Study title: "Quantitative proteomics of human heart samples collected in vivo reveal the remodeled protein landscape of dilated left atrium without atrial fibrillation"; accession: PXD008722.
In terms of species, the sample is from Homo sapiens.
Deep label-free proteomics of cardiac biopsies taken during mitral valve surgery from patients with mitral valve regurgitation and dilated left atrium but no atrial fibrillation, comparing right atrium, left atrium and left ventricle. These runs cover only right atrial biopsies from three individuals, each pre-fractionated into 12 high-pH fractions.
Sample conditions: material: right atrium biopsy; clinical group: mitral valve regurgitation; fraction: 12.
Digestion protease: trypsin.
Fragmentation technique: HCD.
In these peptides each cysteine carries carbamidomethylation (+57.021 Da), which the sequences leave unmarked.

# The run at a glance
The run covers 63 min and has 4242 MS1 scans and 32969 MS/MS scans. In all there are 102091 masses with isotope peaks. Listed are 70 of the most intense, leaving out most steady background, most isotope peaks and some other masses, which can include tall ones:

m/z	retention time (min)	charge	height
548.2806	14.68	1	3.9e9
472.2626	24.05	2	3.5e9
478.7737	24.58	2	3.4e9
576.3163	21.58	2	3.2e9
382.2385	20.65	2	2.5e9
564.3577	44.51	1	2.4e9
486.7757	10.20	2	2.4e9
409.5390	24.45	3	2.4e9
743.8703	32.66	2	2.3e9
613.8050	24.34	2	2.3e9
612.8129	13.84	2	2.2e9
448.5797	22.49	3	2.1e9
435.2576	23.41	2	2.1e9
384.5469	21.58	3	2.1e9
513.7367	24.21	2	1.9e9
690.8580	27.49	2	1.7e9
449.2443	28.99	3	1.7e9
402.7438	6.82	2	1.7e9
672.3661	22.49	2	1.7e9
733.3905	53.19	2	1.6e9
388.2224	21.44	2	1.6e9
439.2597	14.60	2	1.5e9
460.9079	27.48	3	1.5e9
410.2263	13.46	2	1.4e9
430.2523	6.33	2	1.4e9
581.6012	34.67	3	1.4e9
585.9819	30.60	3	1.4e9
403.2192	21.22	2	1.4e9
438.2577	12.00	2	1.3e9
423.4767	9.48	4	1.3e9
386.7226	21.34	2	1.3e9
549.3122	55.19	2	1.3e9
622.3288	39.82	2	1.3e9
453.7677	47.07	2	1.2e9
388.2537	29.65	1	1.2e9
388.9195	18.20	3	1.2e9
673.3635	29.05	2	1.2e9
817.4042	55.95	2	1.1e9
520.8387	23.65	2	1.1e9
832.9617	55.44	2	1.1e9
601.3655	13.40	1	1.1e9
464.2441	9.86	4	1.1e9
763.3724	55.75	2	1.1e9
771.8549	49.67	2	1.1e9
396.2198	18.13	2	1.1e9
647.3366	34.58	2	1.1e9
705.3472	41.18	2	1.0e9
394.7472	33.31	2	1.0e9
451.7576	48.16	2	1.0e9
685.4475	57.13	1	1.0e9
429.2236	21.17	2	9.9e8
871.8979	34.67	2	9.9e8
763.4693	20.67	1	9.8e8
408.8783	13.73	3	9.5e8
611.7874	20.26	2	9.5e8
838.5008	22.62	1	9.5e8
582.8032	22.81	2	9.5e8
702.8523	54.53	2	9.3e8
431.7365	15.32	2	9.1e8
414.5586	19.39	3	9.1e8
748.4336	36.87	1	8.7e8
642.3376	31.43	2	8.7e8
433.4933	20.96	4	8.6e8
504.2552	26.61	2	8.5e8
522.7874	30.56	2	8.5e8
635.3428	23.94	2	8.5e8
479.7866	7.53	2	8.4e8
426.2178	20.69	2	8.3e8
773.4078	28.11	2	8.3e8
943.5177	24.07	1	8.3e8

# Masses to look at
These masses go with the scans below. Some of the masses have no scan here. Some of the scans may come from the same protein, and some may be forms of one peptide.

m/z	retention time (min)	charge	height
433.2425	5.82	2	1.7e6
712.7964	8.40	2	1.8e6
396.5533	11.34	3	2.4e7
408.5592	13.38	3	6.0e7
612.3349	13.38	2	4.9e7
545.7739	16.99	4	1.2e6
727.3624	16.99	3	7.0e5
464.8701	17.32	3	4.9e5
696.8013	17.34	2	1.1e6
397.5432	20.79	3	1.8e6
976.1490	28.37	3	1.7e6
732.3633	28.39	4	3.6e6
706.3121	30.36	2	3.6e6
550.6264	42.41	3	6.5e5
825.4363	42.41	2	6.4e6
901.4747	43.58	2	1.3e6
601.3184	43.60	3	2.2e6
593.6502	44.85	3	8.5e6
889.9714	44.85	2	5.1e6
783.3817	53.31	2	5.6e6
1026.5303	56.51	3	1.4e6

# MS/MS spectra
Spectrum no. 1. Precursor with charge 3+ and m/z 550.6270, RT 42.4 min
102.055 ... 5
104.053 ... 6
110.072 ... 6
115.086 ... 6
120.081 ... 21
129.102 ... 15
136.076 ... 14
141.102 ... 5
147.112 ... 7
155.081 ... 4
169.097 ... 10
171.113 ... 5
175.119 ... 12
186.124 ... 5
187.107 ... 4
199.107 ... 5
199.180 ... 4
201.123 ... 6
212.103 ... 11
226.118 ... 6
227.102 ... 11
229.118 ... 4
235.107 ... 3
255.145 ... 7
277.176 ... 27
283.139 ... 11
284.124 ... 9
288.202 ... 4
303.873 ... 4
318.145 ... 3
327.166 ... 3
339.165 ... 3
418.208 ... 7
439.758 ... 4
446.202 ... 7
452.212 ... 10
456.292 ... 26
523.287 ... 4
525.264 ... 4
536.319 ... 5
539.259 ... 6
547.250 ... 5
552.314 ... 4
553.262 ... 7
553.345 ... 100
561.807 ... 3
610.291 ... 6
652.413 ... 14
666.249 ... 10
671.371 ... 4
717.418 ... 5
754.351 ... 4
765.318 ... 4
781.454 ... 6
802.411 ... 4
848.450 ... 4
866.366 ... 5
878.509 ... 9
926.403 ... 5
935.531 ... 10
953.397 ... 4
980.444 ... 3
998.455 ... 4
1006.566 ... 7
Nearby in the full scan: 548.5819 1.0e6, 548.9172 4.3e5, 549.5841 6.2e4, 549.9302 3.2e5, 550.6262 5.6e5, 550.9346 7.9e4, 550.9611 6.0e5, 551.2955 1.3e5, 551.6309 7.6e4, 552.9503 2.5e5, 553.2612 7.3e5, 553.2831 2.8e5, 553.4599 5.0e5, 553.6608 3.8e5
Interpreted peaks: immonium Y at 136.076, internal PA-CO at 141.102, internal GP at 155.081, internal PA at 169.097, internal TP-CO at 171.113, y1 at 175.119, internal TP at 199.107, internal Q[Deamidated]V-CO at 201.123, b3 at 212.103, internal GPA at 226.118, internal PQ[Deamidated] at 227.102, internal Q[Deamidated]V at 229.118, internal AY at 235.107, a4 at 255.145, y5++ at 277.176, b4 at 283.139, internal GPQ[Deamidated] at 284.124, internal TPAG at 327.166, a5 at 418.208, y8++ at 439.758, b5 at 446.202, internal PAGPQ[Deamidated] at 452.212, y4 at 456.292, y5-NH3 at 536.319, b6 at 547.250, y11++ at 552.314, y5 at 553.345, y6 at 652.413, b9-H2O at 754.351, y7 at 781.454, y8 at 878.509, y9 at 935.531, b11-H2O at 980.444, b11 at 998.455, y10 at 1006.566
Potential peptides:
  GGPAYTPAGPQ[Deamidated]VPPLAR, 0.99

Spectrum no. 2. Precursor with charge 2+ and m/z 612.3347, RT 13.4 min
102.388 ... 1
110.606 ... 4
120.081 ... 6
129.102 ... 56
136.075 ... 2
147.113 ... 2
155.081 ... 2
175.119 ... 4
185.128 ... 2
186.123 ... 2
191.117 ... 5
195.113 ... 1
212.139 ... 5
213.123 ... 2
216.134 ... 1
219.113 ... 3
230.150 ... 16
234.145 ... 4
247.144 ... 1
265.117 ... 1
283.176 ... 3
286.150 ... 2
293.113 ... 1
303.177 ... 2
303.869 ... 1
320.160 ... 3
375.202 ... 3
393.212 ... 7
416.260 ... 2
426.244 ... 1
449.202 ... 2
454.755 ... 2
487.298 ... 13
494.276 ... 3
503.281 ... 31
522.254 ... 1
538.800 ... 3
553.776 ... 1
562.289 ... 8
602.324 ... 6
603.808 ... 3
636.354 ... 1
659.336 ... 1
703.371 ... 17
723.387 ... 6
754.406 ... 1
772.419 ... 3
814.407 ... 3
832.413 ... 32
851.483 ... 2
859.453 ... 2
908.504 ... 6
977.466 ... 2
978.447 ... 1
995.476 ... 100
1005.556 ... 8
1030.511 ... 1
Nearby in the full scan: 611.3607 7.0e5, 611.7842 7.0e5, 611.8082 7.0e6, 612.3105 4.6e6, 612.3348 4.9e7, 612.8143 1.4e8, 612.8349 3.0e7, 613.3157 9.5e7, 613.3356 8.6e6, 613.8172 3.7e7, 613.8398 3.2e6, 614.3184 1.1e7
Interpreted peaks: immonium F at 120.081, y1-H2O at 129.102, y1 at 147.113, a2 at 191.117, y2-H2O at 216.134, b2 at 219.113, y2 at 234.145, internal PGK at 283.176, b6-NH3++ at 286.150, y8++ at 426.244, y9++ at 454.755, y10-H2O++ at 494.276, y10++ at 503.281, y11++ at 538.800, y6 at 636.354, y7 at 723.387, y8 at 851.483, y9 at 908.504, y10 at 1005.556
Potential peptides:
  FAPGKSTTSISK, 0.99
Likely also present: TKYETDAIQR, charge 2, m/z 612.81; its peaks: y1 at 175.119, b2 at 230.150, y2 at 303.177, b3 at 393.212, y3 at 416.260, y4 at 487.298, b4 at 522.254, y5 at 602.324, y6 at 703.371, y7 at 832.413, y8 at 995.476

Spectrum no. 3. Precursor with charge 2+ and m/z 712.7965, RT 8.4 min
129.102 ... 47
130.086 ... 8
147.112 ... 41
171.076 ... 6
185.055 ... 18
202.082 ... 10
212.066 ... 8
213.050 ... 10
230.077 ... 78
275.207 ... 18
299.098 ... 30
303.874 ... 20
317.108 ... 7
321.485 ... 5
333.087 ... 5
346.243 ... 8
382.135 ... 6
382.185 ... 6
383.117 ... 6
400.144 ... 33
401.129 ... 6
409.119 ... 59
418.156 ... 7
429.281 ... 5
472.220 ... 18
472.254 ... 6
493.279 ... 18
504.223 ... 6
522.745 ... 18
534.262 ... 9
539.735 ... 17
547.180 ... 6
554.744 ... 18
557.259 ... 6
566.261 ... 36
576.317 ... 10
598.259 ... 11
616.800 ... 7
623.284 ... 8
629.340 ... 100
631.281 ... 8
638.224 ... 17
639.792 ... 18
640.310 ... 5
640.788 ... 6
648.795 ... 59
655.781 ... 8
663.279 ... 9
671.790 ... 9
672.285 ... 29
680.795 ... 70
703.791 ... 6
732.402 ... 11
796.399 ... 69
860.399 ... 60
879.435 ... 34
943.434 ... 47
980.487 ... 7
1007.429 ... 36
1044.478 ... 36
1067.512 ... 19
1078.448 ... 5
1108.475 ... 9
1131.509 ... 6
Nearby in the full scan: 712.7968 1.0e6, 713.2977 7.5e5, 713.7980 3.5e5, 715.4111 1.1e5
Interpreted peaks: y1-H2O at 129.102, y1-NH3 at 130.086, y1 at 147.112, a2 at 202.082, b2-H2O at 212.066, b2-NH3 at 213.050, b2 at 230.077, y2 at 275.207, b3-H2O at 299.098, b3 at 317.108, y3 at 346.243, b4-H2O at 400.144, b4-NH3 at 401.129, b4 at 418.156, y8-CH4SO++ at 472.220, y8++ at 504.223, y9-CH4SO++ at 522.745, b5-H2O at 547.180, y9++ at 554.744, y10-CH4SO++ at 566.261, y10++ at 598.259, y5-NH3 at 623.284, y5 at 640.310, prec-CH4SO++ at 680.795, prec-H2O++ at 703.791, y7 at 860.399, y8-CH4SO at 943.434, y8 at 1007.429, y9-CH4SO at 1044.478, y9 at 1108.475, y10-CH4SO at 1131.509
Potential peptides:
  DNSTM[Oxidation]GYM[Dioxidation]MAKK, 0.45
  DNSTM[Oxidation]GYMM[Dioxidation]AKK, 0.45

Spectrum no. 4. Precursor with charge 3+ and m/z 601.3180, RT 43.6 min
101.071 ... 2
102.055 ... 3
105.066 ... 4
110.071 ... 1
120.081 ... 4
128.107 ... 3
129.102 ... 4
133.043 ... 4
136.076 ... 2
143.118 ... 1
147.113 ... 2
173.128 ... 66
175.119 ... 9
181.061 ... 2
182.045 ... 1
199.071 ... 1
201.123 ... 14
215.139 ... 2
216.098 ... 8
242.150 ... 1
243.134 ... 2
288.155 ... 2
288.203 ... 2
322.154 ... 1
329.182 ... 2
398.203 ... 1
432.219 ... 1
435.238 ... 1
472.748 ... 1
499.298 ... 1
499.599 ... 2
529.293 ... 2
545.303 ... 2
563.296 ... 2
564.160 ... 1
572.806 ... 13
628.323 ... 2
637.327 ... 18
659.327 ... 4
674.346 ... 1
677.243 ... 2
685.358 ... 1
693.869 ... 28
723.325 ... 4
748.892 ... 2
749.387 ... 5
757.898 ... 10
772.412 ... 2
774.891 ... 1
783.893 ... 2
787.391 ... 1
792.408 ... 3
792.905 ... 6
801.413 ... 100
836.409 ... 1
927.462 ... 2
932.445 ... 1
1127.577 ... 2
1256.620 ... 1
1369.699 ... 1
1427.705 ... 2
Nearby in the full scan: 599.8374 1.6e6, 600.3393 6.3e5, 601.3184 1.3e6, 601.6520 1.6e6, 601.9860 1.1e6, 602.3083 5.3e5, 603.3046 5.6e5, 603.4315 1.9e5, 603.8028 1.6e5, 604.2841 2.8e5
Interpreted peaks: immonium Q at 101.071, immonium E at 102.055, a2 at 173.128, y1 at 175.119, b2 at 201.123, internal LE-CO at 215.139, internal SQ at 216.098, internal QL at 242.150, internal LE at 243.134, b3 at 288.155, internal ISQ at 329.182, b4-H2O at 398.203, y3 at 432.219, y7++ at 472.748, b5 at 529.293, y4 at 545.303, y9++ at 572.806, y10-H2O++ at 628.323, y10++ at 637.327, y5 at 674.346, y11-NH3++ at 685.358, y11++ at 693.869, y12-H2O++ at 748.892, y12-NH3++ at 749.387, y12++ at 757.898, y13-H2O++ at 792.408, y13-NH3++ at 792.905, y13++ at 801.413, y7-NH3 at 927.462, y9-NH3 at 1127.577, y10-NH3 at 1256.620, y11-NH3 at 1369.699
Potential peptides:
  SISQLESLNRELQER, 0.99

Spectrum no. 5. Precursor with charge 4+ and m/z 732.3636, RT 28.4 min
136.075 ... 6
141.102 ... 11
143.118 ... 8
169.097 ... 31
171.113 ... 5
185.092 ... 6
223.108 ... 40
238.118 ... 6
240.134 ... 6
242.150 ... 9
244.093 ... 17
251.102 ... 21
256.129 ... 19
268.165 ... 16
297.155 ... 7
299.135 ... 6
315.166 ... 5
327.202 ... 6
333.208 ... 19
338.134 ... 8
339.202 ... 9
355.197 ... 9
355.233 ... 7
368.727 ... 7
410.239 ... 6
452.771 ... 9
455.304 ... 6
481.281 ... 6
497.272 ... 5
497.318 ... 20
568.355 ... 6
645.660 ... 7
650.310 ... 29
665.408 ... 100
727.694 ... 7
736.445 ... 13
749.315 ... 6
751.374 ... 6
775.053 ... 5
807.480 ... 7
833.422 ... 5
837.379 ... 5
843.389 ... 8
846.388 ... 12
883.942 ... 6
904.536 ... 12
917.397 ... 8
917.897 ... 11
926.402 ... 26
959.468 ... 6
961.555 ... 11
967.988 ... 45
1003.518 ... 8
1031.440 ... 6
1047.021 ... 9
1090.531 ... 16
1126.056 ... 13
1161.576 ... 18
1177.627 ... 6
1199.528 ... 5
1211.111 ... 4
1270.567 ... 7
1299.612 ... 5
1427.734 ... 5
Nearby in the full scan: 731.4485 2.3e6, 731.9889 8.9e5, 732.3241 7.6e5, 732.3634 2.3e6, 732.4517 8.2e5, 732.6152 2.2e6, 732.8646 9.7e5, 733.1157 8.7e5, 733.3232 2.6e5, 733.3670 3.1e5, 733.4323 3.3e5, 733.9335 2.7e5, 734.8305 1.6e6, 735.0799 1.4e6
Interpreted peaks: immonium Y at 136.075, internal PA-CO at 141.102, internal AV-CO at 143.118, internal PA at 169.097, internal AV at 171.113, internal SP at 185.092, a2 at 223.108, internal SPA-H2O at 238.118, internal APA at 240.134, internal AVA at 242.150, b2 at 251.102, internal SPA at 256.129, internal PAV at 268.165, internal GPAA at 297.155, y6++ at 333.208, b3 at 338.134, internal PAVA at 339.202, internal SPAV at 355.197, y7++ at 368.727, internal PAVAA at 410.239, y9++ at 452.771, y10++ at 481.281, internal PAVAAS at 497.272, y4 at 497.318, y5 at 568.355, y19+++ at 645.660, y6 at 665.408, y7 at 736.445, y8 at 807.480, y16++ at 833.422, y17++ at 883.942, y9 at 904.536, y19-NH3++ at 959.468, y10 at 961.555, y19++ at 967.988, y21++ at 1047.021, y22++ at 1090.531, y23++ at 1126.056, y24++ at 1161.576, y12 at 1177.627, y25++ at 1211.111, y14 at 1427.734
Potential peptides:
  SYSPAVAASSAPATHTSYSEGPAAPAPKPR, 0.99

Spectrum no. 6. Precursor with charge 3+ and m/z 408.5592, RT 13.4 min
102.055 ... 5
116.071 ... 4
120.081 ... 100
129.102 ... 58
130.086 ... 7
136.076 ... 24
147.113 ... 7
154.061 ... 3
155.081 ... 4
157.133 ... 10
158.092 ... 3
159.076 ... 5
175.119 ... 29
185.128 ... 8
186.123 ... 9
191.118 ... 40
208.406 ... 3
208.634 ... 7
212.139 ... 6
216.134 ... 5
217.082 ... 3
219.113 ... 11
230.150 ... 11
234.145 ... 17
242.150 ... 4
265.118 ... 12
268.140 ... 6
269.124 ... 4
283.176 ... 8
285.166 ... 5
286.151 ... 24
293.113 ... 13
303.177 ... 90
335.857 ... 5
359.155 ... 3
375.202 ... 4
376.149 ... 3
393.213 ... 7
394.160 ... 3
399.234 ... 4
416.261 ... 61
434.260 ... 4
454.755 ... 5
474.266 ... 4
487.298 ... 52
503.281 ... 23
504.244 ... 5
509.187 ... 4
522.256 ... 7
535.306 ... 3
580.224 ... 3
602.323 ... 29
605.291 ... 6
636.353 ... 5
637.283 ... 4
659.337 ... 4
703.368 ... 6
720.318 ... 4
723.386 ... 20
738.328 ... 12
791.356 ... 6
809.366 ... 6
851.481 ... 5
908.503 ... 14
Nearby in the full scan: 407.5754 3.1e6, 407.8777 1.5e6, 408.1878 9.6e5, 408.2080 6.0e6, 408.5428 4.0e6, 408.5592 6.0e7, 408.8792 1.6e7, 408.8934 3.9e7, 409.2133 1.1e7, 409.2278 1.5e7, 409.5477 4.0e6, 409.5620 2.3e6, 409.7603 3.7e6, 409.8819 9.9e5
Same neutral mass as scan 2, at another charge and at about the same time. Shared peaks include scan 2's y1, y2, y6, y7, y8, y9, y9++ and y10++.
Interpreted peaks: immonium F at 120.081, y1-H2O at 129.102, y1-NH3 at 130.086, y1 at 147.113, a2 at 191.118, y2-H2O at 216.134, b2 at 219.113, y2 at 234.145, internal PGK at 283.176, y10+++ at 335.857, y4 at 434.260, y9++ at 454.755, y10++ at 503.281, y5 at 535.306, y6 at 636.353, y7 at 723.386, y8 at 851.481, y9 at 908.503
Potential peptides:
  FAPGKSTTSISK, 0.99
Likely also present: TKYETDAIQR, charge 3, m/z 408.88; its peaks: y1 at 175.119, b2 at 230.150, y2 at 303.177, b3 at 393.213, y3 at 416.261, y4 at 487.298, b4 at 522.256, y5 at 602.323, y6 at 703.368, b6 at 738.328, b7 at 809.366

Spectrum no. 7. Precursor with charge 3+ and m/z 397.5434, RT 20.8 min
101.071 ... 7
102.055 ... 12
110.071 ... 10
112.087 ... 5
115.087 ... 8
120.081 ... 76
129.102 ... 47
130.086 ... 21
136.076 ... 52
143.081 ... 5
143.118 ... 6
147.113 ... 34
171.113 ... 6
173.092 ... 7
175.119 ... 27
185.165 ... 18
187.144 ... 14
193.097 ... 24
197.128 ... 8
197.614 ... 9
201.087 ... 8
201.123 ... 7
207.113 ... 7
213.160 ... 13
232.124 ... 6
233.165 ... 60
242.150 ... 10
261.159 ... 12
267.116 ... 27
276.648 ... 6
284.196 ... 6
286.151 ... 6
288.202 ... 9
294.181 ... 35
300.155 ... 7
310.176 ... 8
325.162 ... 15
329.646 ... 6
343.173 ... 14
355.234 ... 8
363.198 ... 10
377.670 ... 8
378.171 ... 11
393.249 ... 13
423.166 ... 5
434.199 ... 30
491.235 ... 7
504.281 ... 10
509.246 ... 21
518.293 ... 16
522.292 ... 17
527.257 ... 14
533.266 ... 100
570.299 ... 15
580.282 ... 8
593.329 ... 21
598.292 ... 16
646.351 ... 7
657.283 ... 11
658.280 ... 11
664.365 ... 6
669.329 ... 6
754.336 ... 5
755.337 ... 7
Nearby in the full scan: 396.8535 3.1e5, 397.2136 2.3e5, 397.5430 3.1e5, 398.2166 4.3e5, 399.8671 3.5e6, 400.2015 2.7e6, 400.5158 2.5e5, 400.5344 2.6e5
Interpreted peaks: a1 at 102.055, immonium R-NH3 at 112.087, immonium F at 120.081, y1-H2O at 129.102, y1-NH3 at 130.086, y1 at 147.113, y3++ at 197.128, b2 at 286.151, y2 at 294.181, internal AEV at 300.155, b3-H2O at 325.162, b3 at 343.173, y3 at 393.249, y4-H2O at 504.281, b5-H2O at 509.246, y4 at 522.292, b5 at 527.257, a6 at 570.299, b6-H2O at 580.282, y5 at 593.329, b6 at 598.292, y6-H2O at 646.351, y6 at 664.365, b7 at 669.329
Potential peptides:
  ERGPSAAEVFK, 0.99

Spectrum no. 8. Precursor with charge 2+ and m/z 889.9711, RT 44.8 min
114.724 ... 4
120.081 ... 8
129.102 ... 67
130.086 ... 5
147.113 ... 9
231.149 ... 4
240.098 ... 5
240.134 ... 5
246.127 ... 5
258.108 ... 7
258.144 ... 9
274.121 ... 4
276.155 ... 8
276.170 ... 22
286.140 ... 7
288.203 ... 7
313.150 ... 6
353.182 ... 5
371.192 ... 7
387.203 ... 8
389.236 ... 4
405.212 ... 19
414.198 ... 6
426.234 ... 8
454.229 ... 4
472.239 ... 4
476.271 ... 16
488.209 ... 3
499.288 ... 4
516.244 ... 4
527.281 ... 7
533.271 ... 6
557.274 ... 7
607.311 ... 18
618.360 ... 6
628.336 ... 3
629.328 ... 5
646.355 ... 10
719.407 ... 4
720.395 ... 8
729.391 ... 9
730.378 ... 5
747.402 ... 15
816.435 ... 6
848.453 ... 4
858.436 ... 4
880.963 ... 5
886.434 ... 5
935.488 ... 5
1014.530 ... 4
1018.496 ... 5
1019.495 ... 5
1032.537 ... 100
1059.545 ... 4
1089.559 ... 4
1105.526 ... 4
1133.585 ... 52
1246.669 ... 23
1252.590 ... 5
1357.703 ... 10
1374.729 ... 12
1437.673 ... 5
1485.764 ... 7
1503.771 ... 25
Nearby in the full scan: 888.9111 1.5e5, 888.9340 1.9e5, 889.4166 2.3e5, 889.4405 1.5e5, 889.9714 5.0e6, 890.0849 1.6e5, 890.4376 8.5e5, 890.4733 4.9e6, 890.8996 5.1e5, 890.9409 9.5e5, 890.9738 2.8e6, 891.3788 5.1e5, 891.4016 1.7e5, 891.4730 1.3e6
Interpreted peaks: immonium F at 120.081, y1-H2O at 129.102, y1-NH3 at 130.086, y1 at 147.113, internal EQ-H2O at 240.098, internal EQ at 258.108, y2-H2O at 258.144, y2 at 276.155, b2 at 276.170, internal TPS at 286.140, internal PSQ at 313.150, internal EQL-H2O at 353.182, internal EQL at 371.192, b3-H2O at 387.203, y3 at 389.236, b3 at 405.212, internal TPSQ at 414.198, internal PSQI at 426.234, internal EQLT at 472.239, y4 at 476.271, internal KEQL at 499.288, b4-NH3 at 516.244, b4 at 533.271, internal PSQIM at 557.274, y5 at 607.311, a5 at 618.360, b5-NH3 at 629.328, b5 at 646.355, a6 at 719.407, y6 at 720.395, b6-H2O at 729.391, b6-NH3 at 730.378, b6 at 747.402, y14++ at 816.435, y7 at 848.453, prec-H2O++ at 880.963, y8 at 935.488, y9-H2O at 1014.530, y9 at 1032.537, b9 at 1059.545, y10 at 1133.585, y11 at 1246.669, y12-NH3 at 1357.703, y12 at 1374.729, b13-H2O at 1485.764
Potential peptides:
  FKEQLTPSQIMSLEK, 0.99

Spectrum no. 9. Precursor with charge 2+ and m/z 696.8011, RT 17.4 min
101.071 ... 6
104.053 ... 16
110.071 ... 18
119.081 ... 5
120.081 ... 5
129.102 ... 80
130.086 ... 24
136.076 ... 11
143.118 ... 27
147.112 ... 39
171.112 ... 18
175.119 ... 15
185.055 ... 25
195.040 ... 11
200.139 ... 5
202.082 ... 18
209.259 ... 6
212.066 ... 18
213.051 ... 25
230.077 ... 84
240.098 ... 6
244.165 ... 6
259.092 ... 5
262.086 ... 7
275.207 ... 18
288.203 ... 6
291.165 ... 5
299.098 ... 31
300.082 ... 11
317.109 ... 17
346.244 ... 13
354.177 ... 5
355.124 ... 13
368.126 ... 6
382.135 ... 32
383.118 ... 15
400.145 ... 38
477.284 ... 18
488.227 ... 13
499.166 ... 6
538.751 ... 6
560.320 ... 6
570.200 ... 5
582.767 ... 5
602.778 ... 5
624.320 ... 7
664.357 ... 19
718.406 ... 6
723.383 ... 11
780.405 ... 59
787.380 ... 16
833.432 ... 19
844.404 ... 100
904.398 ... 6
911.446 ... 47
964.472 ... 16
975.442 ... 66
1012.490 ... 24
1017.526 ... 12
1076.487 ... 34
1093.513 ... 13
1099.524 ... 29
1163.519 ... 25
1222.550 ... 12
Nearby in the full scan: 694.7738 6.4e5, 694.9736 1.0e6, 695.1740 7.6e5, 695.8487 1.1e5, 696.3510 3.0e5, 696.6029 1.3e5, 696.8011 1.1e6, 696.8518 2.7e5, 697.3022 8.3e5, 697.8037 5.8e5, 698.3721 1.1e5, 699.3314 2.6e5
Interpreted peaks: immonium M at 104.053, y1-H2O at 129.102, y1-NH3 at 130.086, immonium Y at 136.076, y1 at 147.112, internal AK at 200.139, a2 at 202.082, b2-H2O at 212.066, b2-NH3 at 213.051, b2 at 230.077, y2 at 275.207, b3-H2O at 299.098, b3-NH3 at 300.082, b3 at 317.109, y3 at 346.244, internal GYM[Oxidation] at 368.126, b4-H2O at 400.145, y4 at 477.284, y8++ at 488.227, internal MGYM[Oxidation] at 499.166, y9++ at 538.751, y5-CH4SO at 560.320, y5 at 624.320, y6-CH4SO at 723.383, y7-CH4SO at 780.405, y6 at 787.380, y7 at 844.404, y8-CH4SO at 911.446, y8 at 975.442, y9-CH4SO at 1012.490, y9 at 1076.487, y10-CH4SO at 1099.524, y10 at 1163.519
Potential peptides:
  DNSTMGYM[Oxidation]MAKK, 0.95

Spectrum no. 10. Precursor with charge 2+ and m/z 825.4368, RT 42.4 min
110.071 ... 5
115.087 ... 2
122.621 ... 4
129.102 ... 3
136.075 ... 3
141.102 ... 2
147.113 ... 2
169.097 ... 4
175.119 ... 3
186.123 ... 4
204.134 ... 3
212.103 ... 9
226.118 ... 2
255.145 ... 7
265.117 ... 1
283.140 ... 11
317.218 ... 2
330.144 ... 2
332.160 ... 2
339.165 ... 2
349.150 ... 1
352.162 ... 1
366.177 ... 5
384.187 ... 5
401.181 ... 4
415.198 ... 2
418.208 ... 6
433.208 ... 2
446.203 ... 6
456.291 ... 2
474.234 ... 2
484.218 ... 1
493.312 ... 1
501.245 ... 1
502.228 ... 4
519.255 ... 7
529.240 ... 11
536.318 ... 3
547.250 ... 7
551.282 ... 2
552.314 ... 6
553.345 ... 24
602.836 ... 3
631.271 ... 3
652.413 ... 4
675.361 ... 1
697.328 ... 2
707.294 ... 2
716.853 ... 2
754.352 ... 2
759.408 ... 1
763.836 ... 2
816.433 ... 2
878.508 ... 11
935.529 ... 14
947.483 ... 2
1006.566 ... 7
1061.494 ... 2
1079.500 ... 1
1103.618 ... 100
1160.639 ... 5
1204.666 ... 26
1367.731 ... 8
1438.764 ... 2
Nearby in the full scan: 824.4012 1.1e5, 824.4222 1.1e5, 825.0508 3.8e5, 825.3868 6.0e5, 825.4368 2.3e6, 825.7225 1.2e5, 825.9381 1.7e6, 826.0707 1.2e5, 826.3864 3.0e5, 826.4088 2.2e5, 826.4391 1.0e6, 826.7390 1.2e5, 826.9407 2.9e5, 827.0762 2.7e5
The same neutral mass as scan 1, at another charge and at about the same time. Shared peaks include that scan's y1, y4, y5, y6, y8, y9, y10 and y11++.
Interpreted peaks: immonium Y at 136.075, internal PA-CO at 141.102, internal PA at 169.097, y1 at 175.119, b3 at 212.103, internal GPA at 226.118, a4 at 255.145, internal YT at 265.117, b4 at 283.140, internal PAY at 332.160, a5 at 418.208, internal PAYT at 433.208, b5 at 446.203, y4 at 456.291, a6 at 519.255, b6-H2O at 529.240, y5-NH3 at 536.318, b6 at 547.250, internal PAGPQ[Deamidated]V at 551.282, y11++ at 552.314, y5 at 553.345, y12++ at 602.836, y6 at 652.413, y13-H2O++ at 675.361, b8-H2O at 697.328, b9-H2O at 754.352, y15-H2O++ at 759.408, prec-H2O++ at 816.433, y8 at 878.508, y9 at 935.529, y10 at 1006.566, y11 at 1103.618, y12 at 1204.666, y13 at 1367.731, y14 at 1438.764
Potential peptides:
  GGPAYTPAGPQ[Deamidated]VPPLAR, 0.98

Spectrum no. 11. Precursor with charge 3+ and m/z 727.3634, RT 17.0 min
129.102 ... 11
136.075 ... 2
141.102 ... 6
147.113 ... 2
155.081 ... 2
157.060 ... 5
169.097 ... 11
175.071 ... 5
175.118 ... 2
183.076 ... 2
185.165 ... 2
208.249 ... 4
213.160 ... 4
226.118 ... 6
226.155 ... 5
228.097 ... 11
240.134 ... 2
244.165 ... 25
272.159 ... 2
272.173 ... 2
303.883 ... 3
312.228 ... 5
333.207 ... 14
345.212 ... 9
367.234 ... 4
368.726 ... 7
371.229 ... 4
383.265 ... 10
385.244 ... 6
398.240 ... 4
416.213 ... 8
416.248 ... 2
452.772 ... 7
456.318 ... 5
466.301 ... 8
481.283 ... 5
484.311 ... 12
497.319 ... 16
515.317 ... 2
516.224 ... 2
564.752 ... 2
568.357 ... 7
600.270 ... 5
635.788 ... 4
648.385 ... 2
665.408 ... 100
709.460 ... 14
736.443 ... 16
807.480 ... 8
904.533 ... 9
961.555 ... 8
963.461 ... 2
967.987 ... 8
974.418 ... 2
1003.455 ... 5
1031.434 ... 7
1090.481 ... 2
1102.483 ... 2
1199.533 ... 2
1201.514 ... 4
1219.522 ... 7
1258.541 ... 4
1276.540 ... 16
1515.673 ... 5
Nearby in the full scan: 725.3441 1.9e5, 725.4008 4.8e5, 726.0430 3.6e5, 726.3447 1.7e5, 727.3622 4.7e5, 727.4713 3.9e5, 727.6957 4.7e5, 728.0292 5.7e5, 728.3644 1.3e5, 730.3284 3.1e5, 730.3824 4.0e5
Relative to scan 5, the neutral mass is about 746.36 Da lighter. Recurring here: that scan's y7, y7++, y8, y9, y9++, y10, y10++ and y19++.
Interpreted peaks: immonium Y at 136.075, internal AP-CO at 141.102, internal GP at 155.081, b2-H2O at 157.060, internal AP at 169.097, b2 at 175.071, y1 at 175.118, internal GPA at 226.118, internal PK at 226.155, b3-H2O at 228.097, internal APA at 240.134, y2 at 272.173, y6++ at 333.207, y7++ at 368.726, y9++ at 452.772, y10++ at 481.283, y4 at 497.319, y5 at 568.357, y6-NH3 at 648.385, y6 at 665.408, y7 at 736.443, y8 at 807.480, y9 at 904.533, y10 at 961.555, y19++ at 967.987, b10 at 1003.455, b11 at 1090.481, b12-H2O at 1201.514, b12 at 1219.522, b13-H2O at 1258.541, b13 at 1276.540, b16 at 1515.673
Potential peptides:
  SSAPATHTSYSEGPAAPAPKPR, 0.99

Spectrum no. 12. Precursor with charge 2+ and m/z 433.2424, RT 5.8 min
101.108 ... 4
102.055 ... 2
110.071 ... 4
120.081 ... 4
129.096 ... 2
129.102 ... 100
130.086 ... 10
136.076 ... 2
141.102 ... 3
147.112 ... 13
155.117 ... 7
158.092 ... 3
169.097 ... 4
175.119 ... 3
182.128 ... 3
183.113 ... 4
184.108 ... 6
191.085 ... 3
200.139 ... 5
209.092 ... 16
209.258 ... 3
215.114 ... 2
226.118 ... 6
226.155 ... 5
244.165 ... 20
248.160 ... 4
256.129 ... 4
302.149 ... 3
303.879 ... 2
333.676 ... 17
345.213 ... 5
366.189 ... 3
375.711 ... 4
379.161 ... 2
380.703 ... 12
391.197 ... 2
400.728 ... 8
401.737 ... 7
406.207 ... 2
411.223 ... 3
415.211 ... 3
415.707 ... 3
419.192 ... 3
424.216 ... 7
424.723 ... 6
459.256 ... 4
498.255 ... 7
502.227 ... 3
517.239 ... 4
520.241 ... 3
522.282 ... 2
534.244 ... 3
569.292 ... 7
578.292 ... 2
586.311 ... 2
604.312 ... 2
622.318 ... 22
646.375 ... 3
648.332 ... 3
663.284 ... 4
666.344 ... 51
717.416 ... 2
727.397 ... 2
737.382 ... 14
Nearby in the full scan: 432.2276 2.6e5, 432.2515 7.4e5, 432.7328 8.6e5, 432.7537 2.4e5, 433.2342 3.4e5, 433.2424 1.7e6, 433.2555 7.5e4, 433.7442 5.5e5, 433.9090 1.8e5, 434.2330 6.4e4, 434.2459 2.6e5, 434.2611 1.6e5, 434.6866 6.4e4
Interpreted peaks: a1 at 101.108, y1-H2O at 129.102, y1-NH3 at 130.086, immonium Y at 136.076, y1 at 147.112, b2-H2O at 182.128, b2-NH3 at 183.113, b2 at 200.139, y2 at 248.160, internal PAS at 256.129, y6++ at 333.676, y3 at 411.223, internal PASY at 419.192, y4 at 498.255, internal PASYT at 520.241, y5 at 569.292, y6-H2O at 648.332, y6 at 666.344, y7 at 737.382
Potential peptides:
  KAPASYTK, 0.99

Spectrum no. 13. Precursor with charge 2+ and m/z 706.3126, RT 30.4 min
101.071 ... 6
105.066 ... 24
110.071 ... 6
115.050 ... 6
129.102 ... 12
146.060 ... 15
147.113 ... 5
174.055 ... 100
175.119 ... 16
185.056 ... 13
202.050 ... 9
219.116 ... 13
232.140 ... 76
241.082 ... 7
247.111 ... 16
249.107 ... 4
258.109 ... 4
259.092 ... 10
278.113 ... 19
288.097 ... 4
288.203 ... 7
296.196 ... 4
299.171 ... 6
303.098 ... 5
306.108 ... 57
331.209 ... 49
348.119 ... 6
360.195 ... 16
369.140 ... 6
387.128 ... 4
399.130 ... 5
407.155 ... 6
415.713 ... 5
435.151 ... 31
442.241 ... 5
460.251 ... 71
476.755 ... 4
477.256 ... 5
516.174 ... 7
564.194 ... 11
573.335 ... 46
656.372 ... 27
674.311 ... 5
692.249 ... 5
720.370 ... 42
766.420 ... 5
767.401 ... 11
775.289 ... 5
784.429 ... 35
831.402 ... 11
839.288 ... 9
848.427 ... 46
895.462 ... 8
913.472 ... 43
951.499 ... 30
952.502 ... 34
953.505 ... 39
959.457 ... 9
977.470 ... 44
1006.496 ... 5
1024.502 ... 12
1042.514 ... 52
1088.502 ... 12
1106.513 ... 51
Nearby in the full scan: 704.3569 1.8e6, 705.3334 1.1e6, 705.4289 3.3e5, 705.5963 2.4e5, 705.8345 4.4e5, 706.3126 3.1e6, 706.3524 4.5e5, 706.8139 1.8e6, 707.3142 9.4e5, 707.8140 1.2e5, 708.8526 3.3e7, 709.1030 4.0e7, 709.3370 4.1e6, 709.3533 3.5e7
Interpreted peaks: immonium Q at 101.071, y1 at 175.119, y2 at 232.140, internal EE-H2O at 241.082, internal EQ at 258.109, internal EE at 259.092, a2 at 278.113, b2-H2O at 288.097, b2 at 306.108, y3 at 331.209, internal W[Dioxidation]E at 348.119, a3 at 407.155, y7-H2O++ at 415.713, b3 at 435.151, y4-H2O at 442.241, y4 at 460.251, b4 at 564.194, y5 at 573.335, y6-CH4SO at 656.372, prec-CH4SO++ at 674.311, b5 at 692.249, y6 at 720.370, b6-CH4SO at 775.289, y7-CH4SO at 784.429, y7-NH3 at 831.402, b6 at 839.288, y7 at 848.427, y8-CH4SO at 913.472, y8-H2O at 959.457, y8 at 977.470, y9-CH4SO at 1042.514, y9-H2O at 1088.502, y9 at 1106.513
Potential peptides:
  SW[Dioxidation]EEQM[Oxidation]IEVGR, 0.90

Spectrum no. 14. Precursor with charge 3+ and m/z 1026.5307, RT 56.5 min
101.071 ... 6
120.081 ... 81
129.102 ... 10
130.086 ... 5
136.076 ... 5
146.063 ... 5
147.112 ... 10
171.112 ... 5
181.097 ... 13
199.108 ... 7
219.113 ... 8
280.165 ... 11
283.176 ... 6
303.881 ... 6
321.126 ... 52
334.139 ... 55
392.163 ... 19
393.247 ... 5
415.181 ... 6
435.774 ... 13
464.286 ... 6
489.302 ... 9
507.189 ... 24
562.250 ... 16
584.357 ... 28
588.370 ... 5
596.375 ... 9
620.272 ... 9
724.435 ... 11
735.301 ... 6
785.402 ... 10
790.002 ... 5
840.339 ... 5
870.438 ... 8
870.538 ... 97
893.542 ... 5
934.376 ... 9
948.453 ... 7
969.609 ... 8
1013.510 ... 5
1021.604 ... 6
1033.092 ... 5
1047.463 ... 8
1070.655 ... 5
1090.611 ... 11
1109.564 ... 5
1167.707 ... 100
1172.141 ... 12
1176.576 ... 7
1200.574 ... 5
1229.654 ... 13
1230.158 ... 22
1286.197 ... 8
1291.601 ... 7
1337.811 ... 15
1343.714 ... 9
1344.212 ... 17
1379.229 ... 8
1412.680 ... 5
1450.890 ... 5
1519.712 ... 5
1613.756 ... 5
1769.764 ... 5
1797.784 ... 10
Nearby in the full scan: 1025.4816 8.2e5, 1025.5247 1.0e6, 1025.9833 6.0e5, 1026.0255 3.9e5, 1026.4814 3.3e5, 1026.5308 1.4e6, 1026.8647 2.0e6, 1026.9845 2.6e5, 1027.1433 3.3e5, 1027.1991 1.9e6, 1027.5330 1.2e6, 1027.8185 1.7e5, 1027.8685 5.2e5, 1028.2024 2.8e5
Interpreted peaks: immonium Q at 101.071, immonium F at 120.081, y1-H2O at 129.102, y1-NH3 at 130.086, immonium Y at 136.076, a1 at 146.063, y1 at 147.112, internal LG at 171.112, internal PT-H2O at 181.097, internal PT at 199.108, internal FA at 219.113, internal PGK at 283.176, b2 at 321.126, internal FAD at 334.139, b3 at 392.163, internal ADLD at 415.181, y8++ at 435.774, y4 at 489.302, b4 at 507.189, y11++ at 584.357, y5 at 588.370, internal PGKVTL at 596.375, b5 at 620.272, b6 at 735.301, y15++ at 790.002, y8 at 870.538, y9 at 969.609, y19++ at 1033.092, y10 at 1070.655, y20++ at 1090.611, y11 at 1167.707, y21++ at 1172.141, y22++ at 1229.654, y22++ 13C at 1230.158, y23++ at 1286.197, y13 at 1337.811, y24++ at 1343.714, y24++ 13C at 1344.212, y25++ at 1379.229, y14 at 1450.890, b15 at 1797.784
Potential peptides:
  [Acetyl]-MFADLDYDIEEDKLGIPTVPGKVTLQK, 0.99

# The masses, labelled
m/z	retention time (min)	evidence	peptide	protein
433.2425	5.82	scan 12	KAPASYTK	VPS53
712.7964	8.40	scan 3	DNSTM[Oxidation]GYM[Dioxidation]MAKK (site uncertain)	HSP90AB1 (or a close relative)
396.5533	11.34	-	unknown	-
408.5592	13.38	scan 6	FAPGKSTTSISK	LDB3
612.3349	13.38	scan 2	FAPGKSTTSISK	LDB3
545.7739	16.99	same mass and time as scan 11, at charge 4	SSAPATHTSYSEGPAAPAPKPR	LDB3
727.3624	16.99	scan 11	SSAPATHTSYSEGPAAPAPKPR	LDB3
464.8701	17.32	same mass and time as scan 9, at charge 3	DNSTMGYM[Oxidation]MAKK	HSP90AB1 (or a close relative)
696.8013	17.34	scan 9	DNSTMGYM[Oxidation]MAKK	HSP90AB1 (or a close relative)
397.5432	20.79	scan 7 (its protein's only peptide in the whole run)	ERGPSAAEVFK	KBTBD6 (or a close relative) (rests on one peptide)
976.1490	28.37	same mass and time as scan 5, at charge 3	SYSPAVAASSAPATHTSYSEGPAAPAPKPR	LDB3
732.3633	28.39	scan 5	SYSPAVAASSAPATHTSYSEGPAAPAPKPR	LDB3
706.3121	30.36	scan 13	SW[Dioxidation]EEQM[Oxidation]IEVGR	TFAM
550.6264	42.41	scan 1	GGPAYTPAGPQ[Deamidated]VPPLAR	LDB3
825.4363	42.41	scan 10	GGPAYTPAGPQ[Deamidated]VPPLAR	LDB3
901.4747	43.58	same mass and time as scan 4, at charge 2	SISQLESLNRELQER	ROCK1
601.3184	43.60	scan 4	SISQLESLNRELQER	ROCK1
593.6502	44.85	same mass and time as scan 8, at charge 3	FKEQLTPSQIMSLEK	TFAM
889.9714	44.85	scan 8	FKEQLTPSQIMSLEK	TFAM
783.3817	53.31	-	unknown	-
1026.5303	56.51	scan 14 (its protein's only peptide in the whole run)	[Acetyl]-MFADLDYDIEEDKLGIPTVPGKVTLQK	PICK1 (rests on one peptide)

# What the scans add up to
- Scans 1, 2, 5, 6, 10 and 11: 4 peptides of LIM domain-binding protein 3 (LDB3, O75112). These scans cover residues 367-396, 500-511 and 517-533 of its 727 residues.
- Scans 8 and 13: 2 peptides of Transcription factor A, mitochondrial (TFAM, Q00059). These scans cover residues 117-131 and 217-227 of its 246 residues.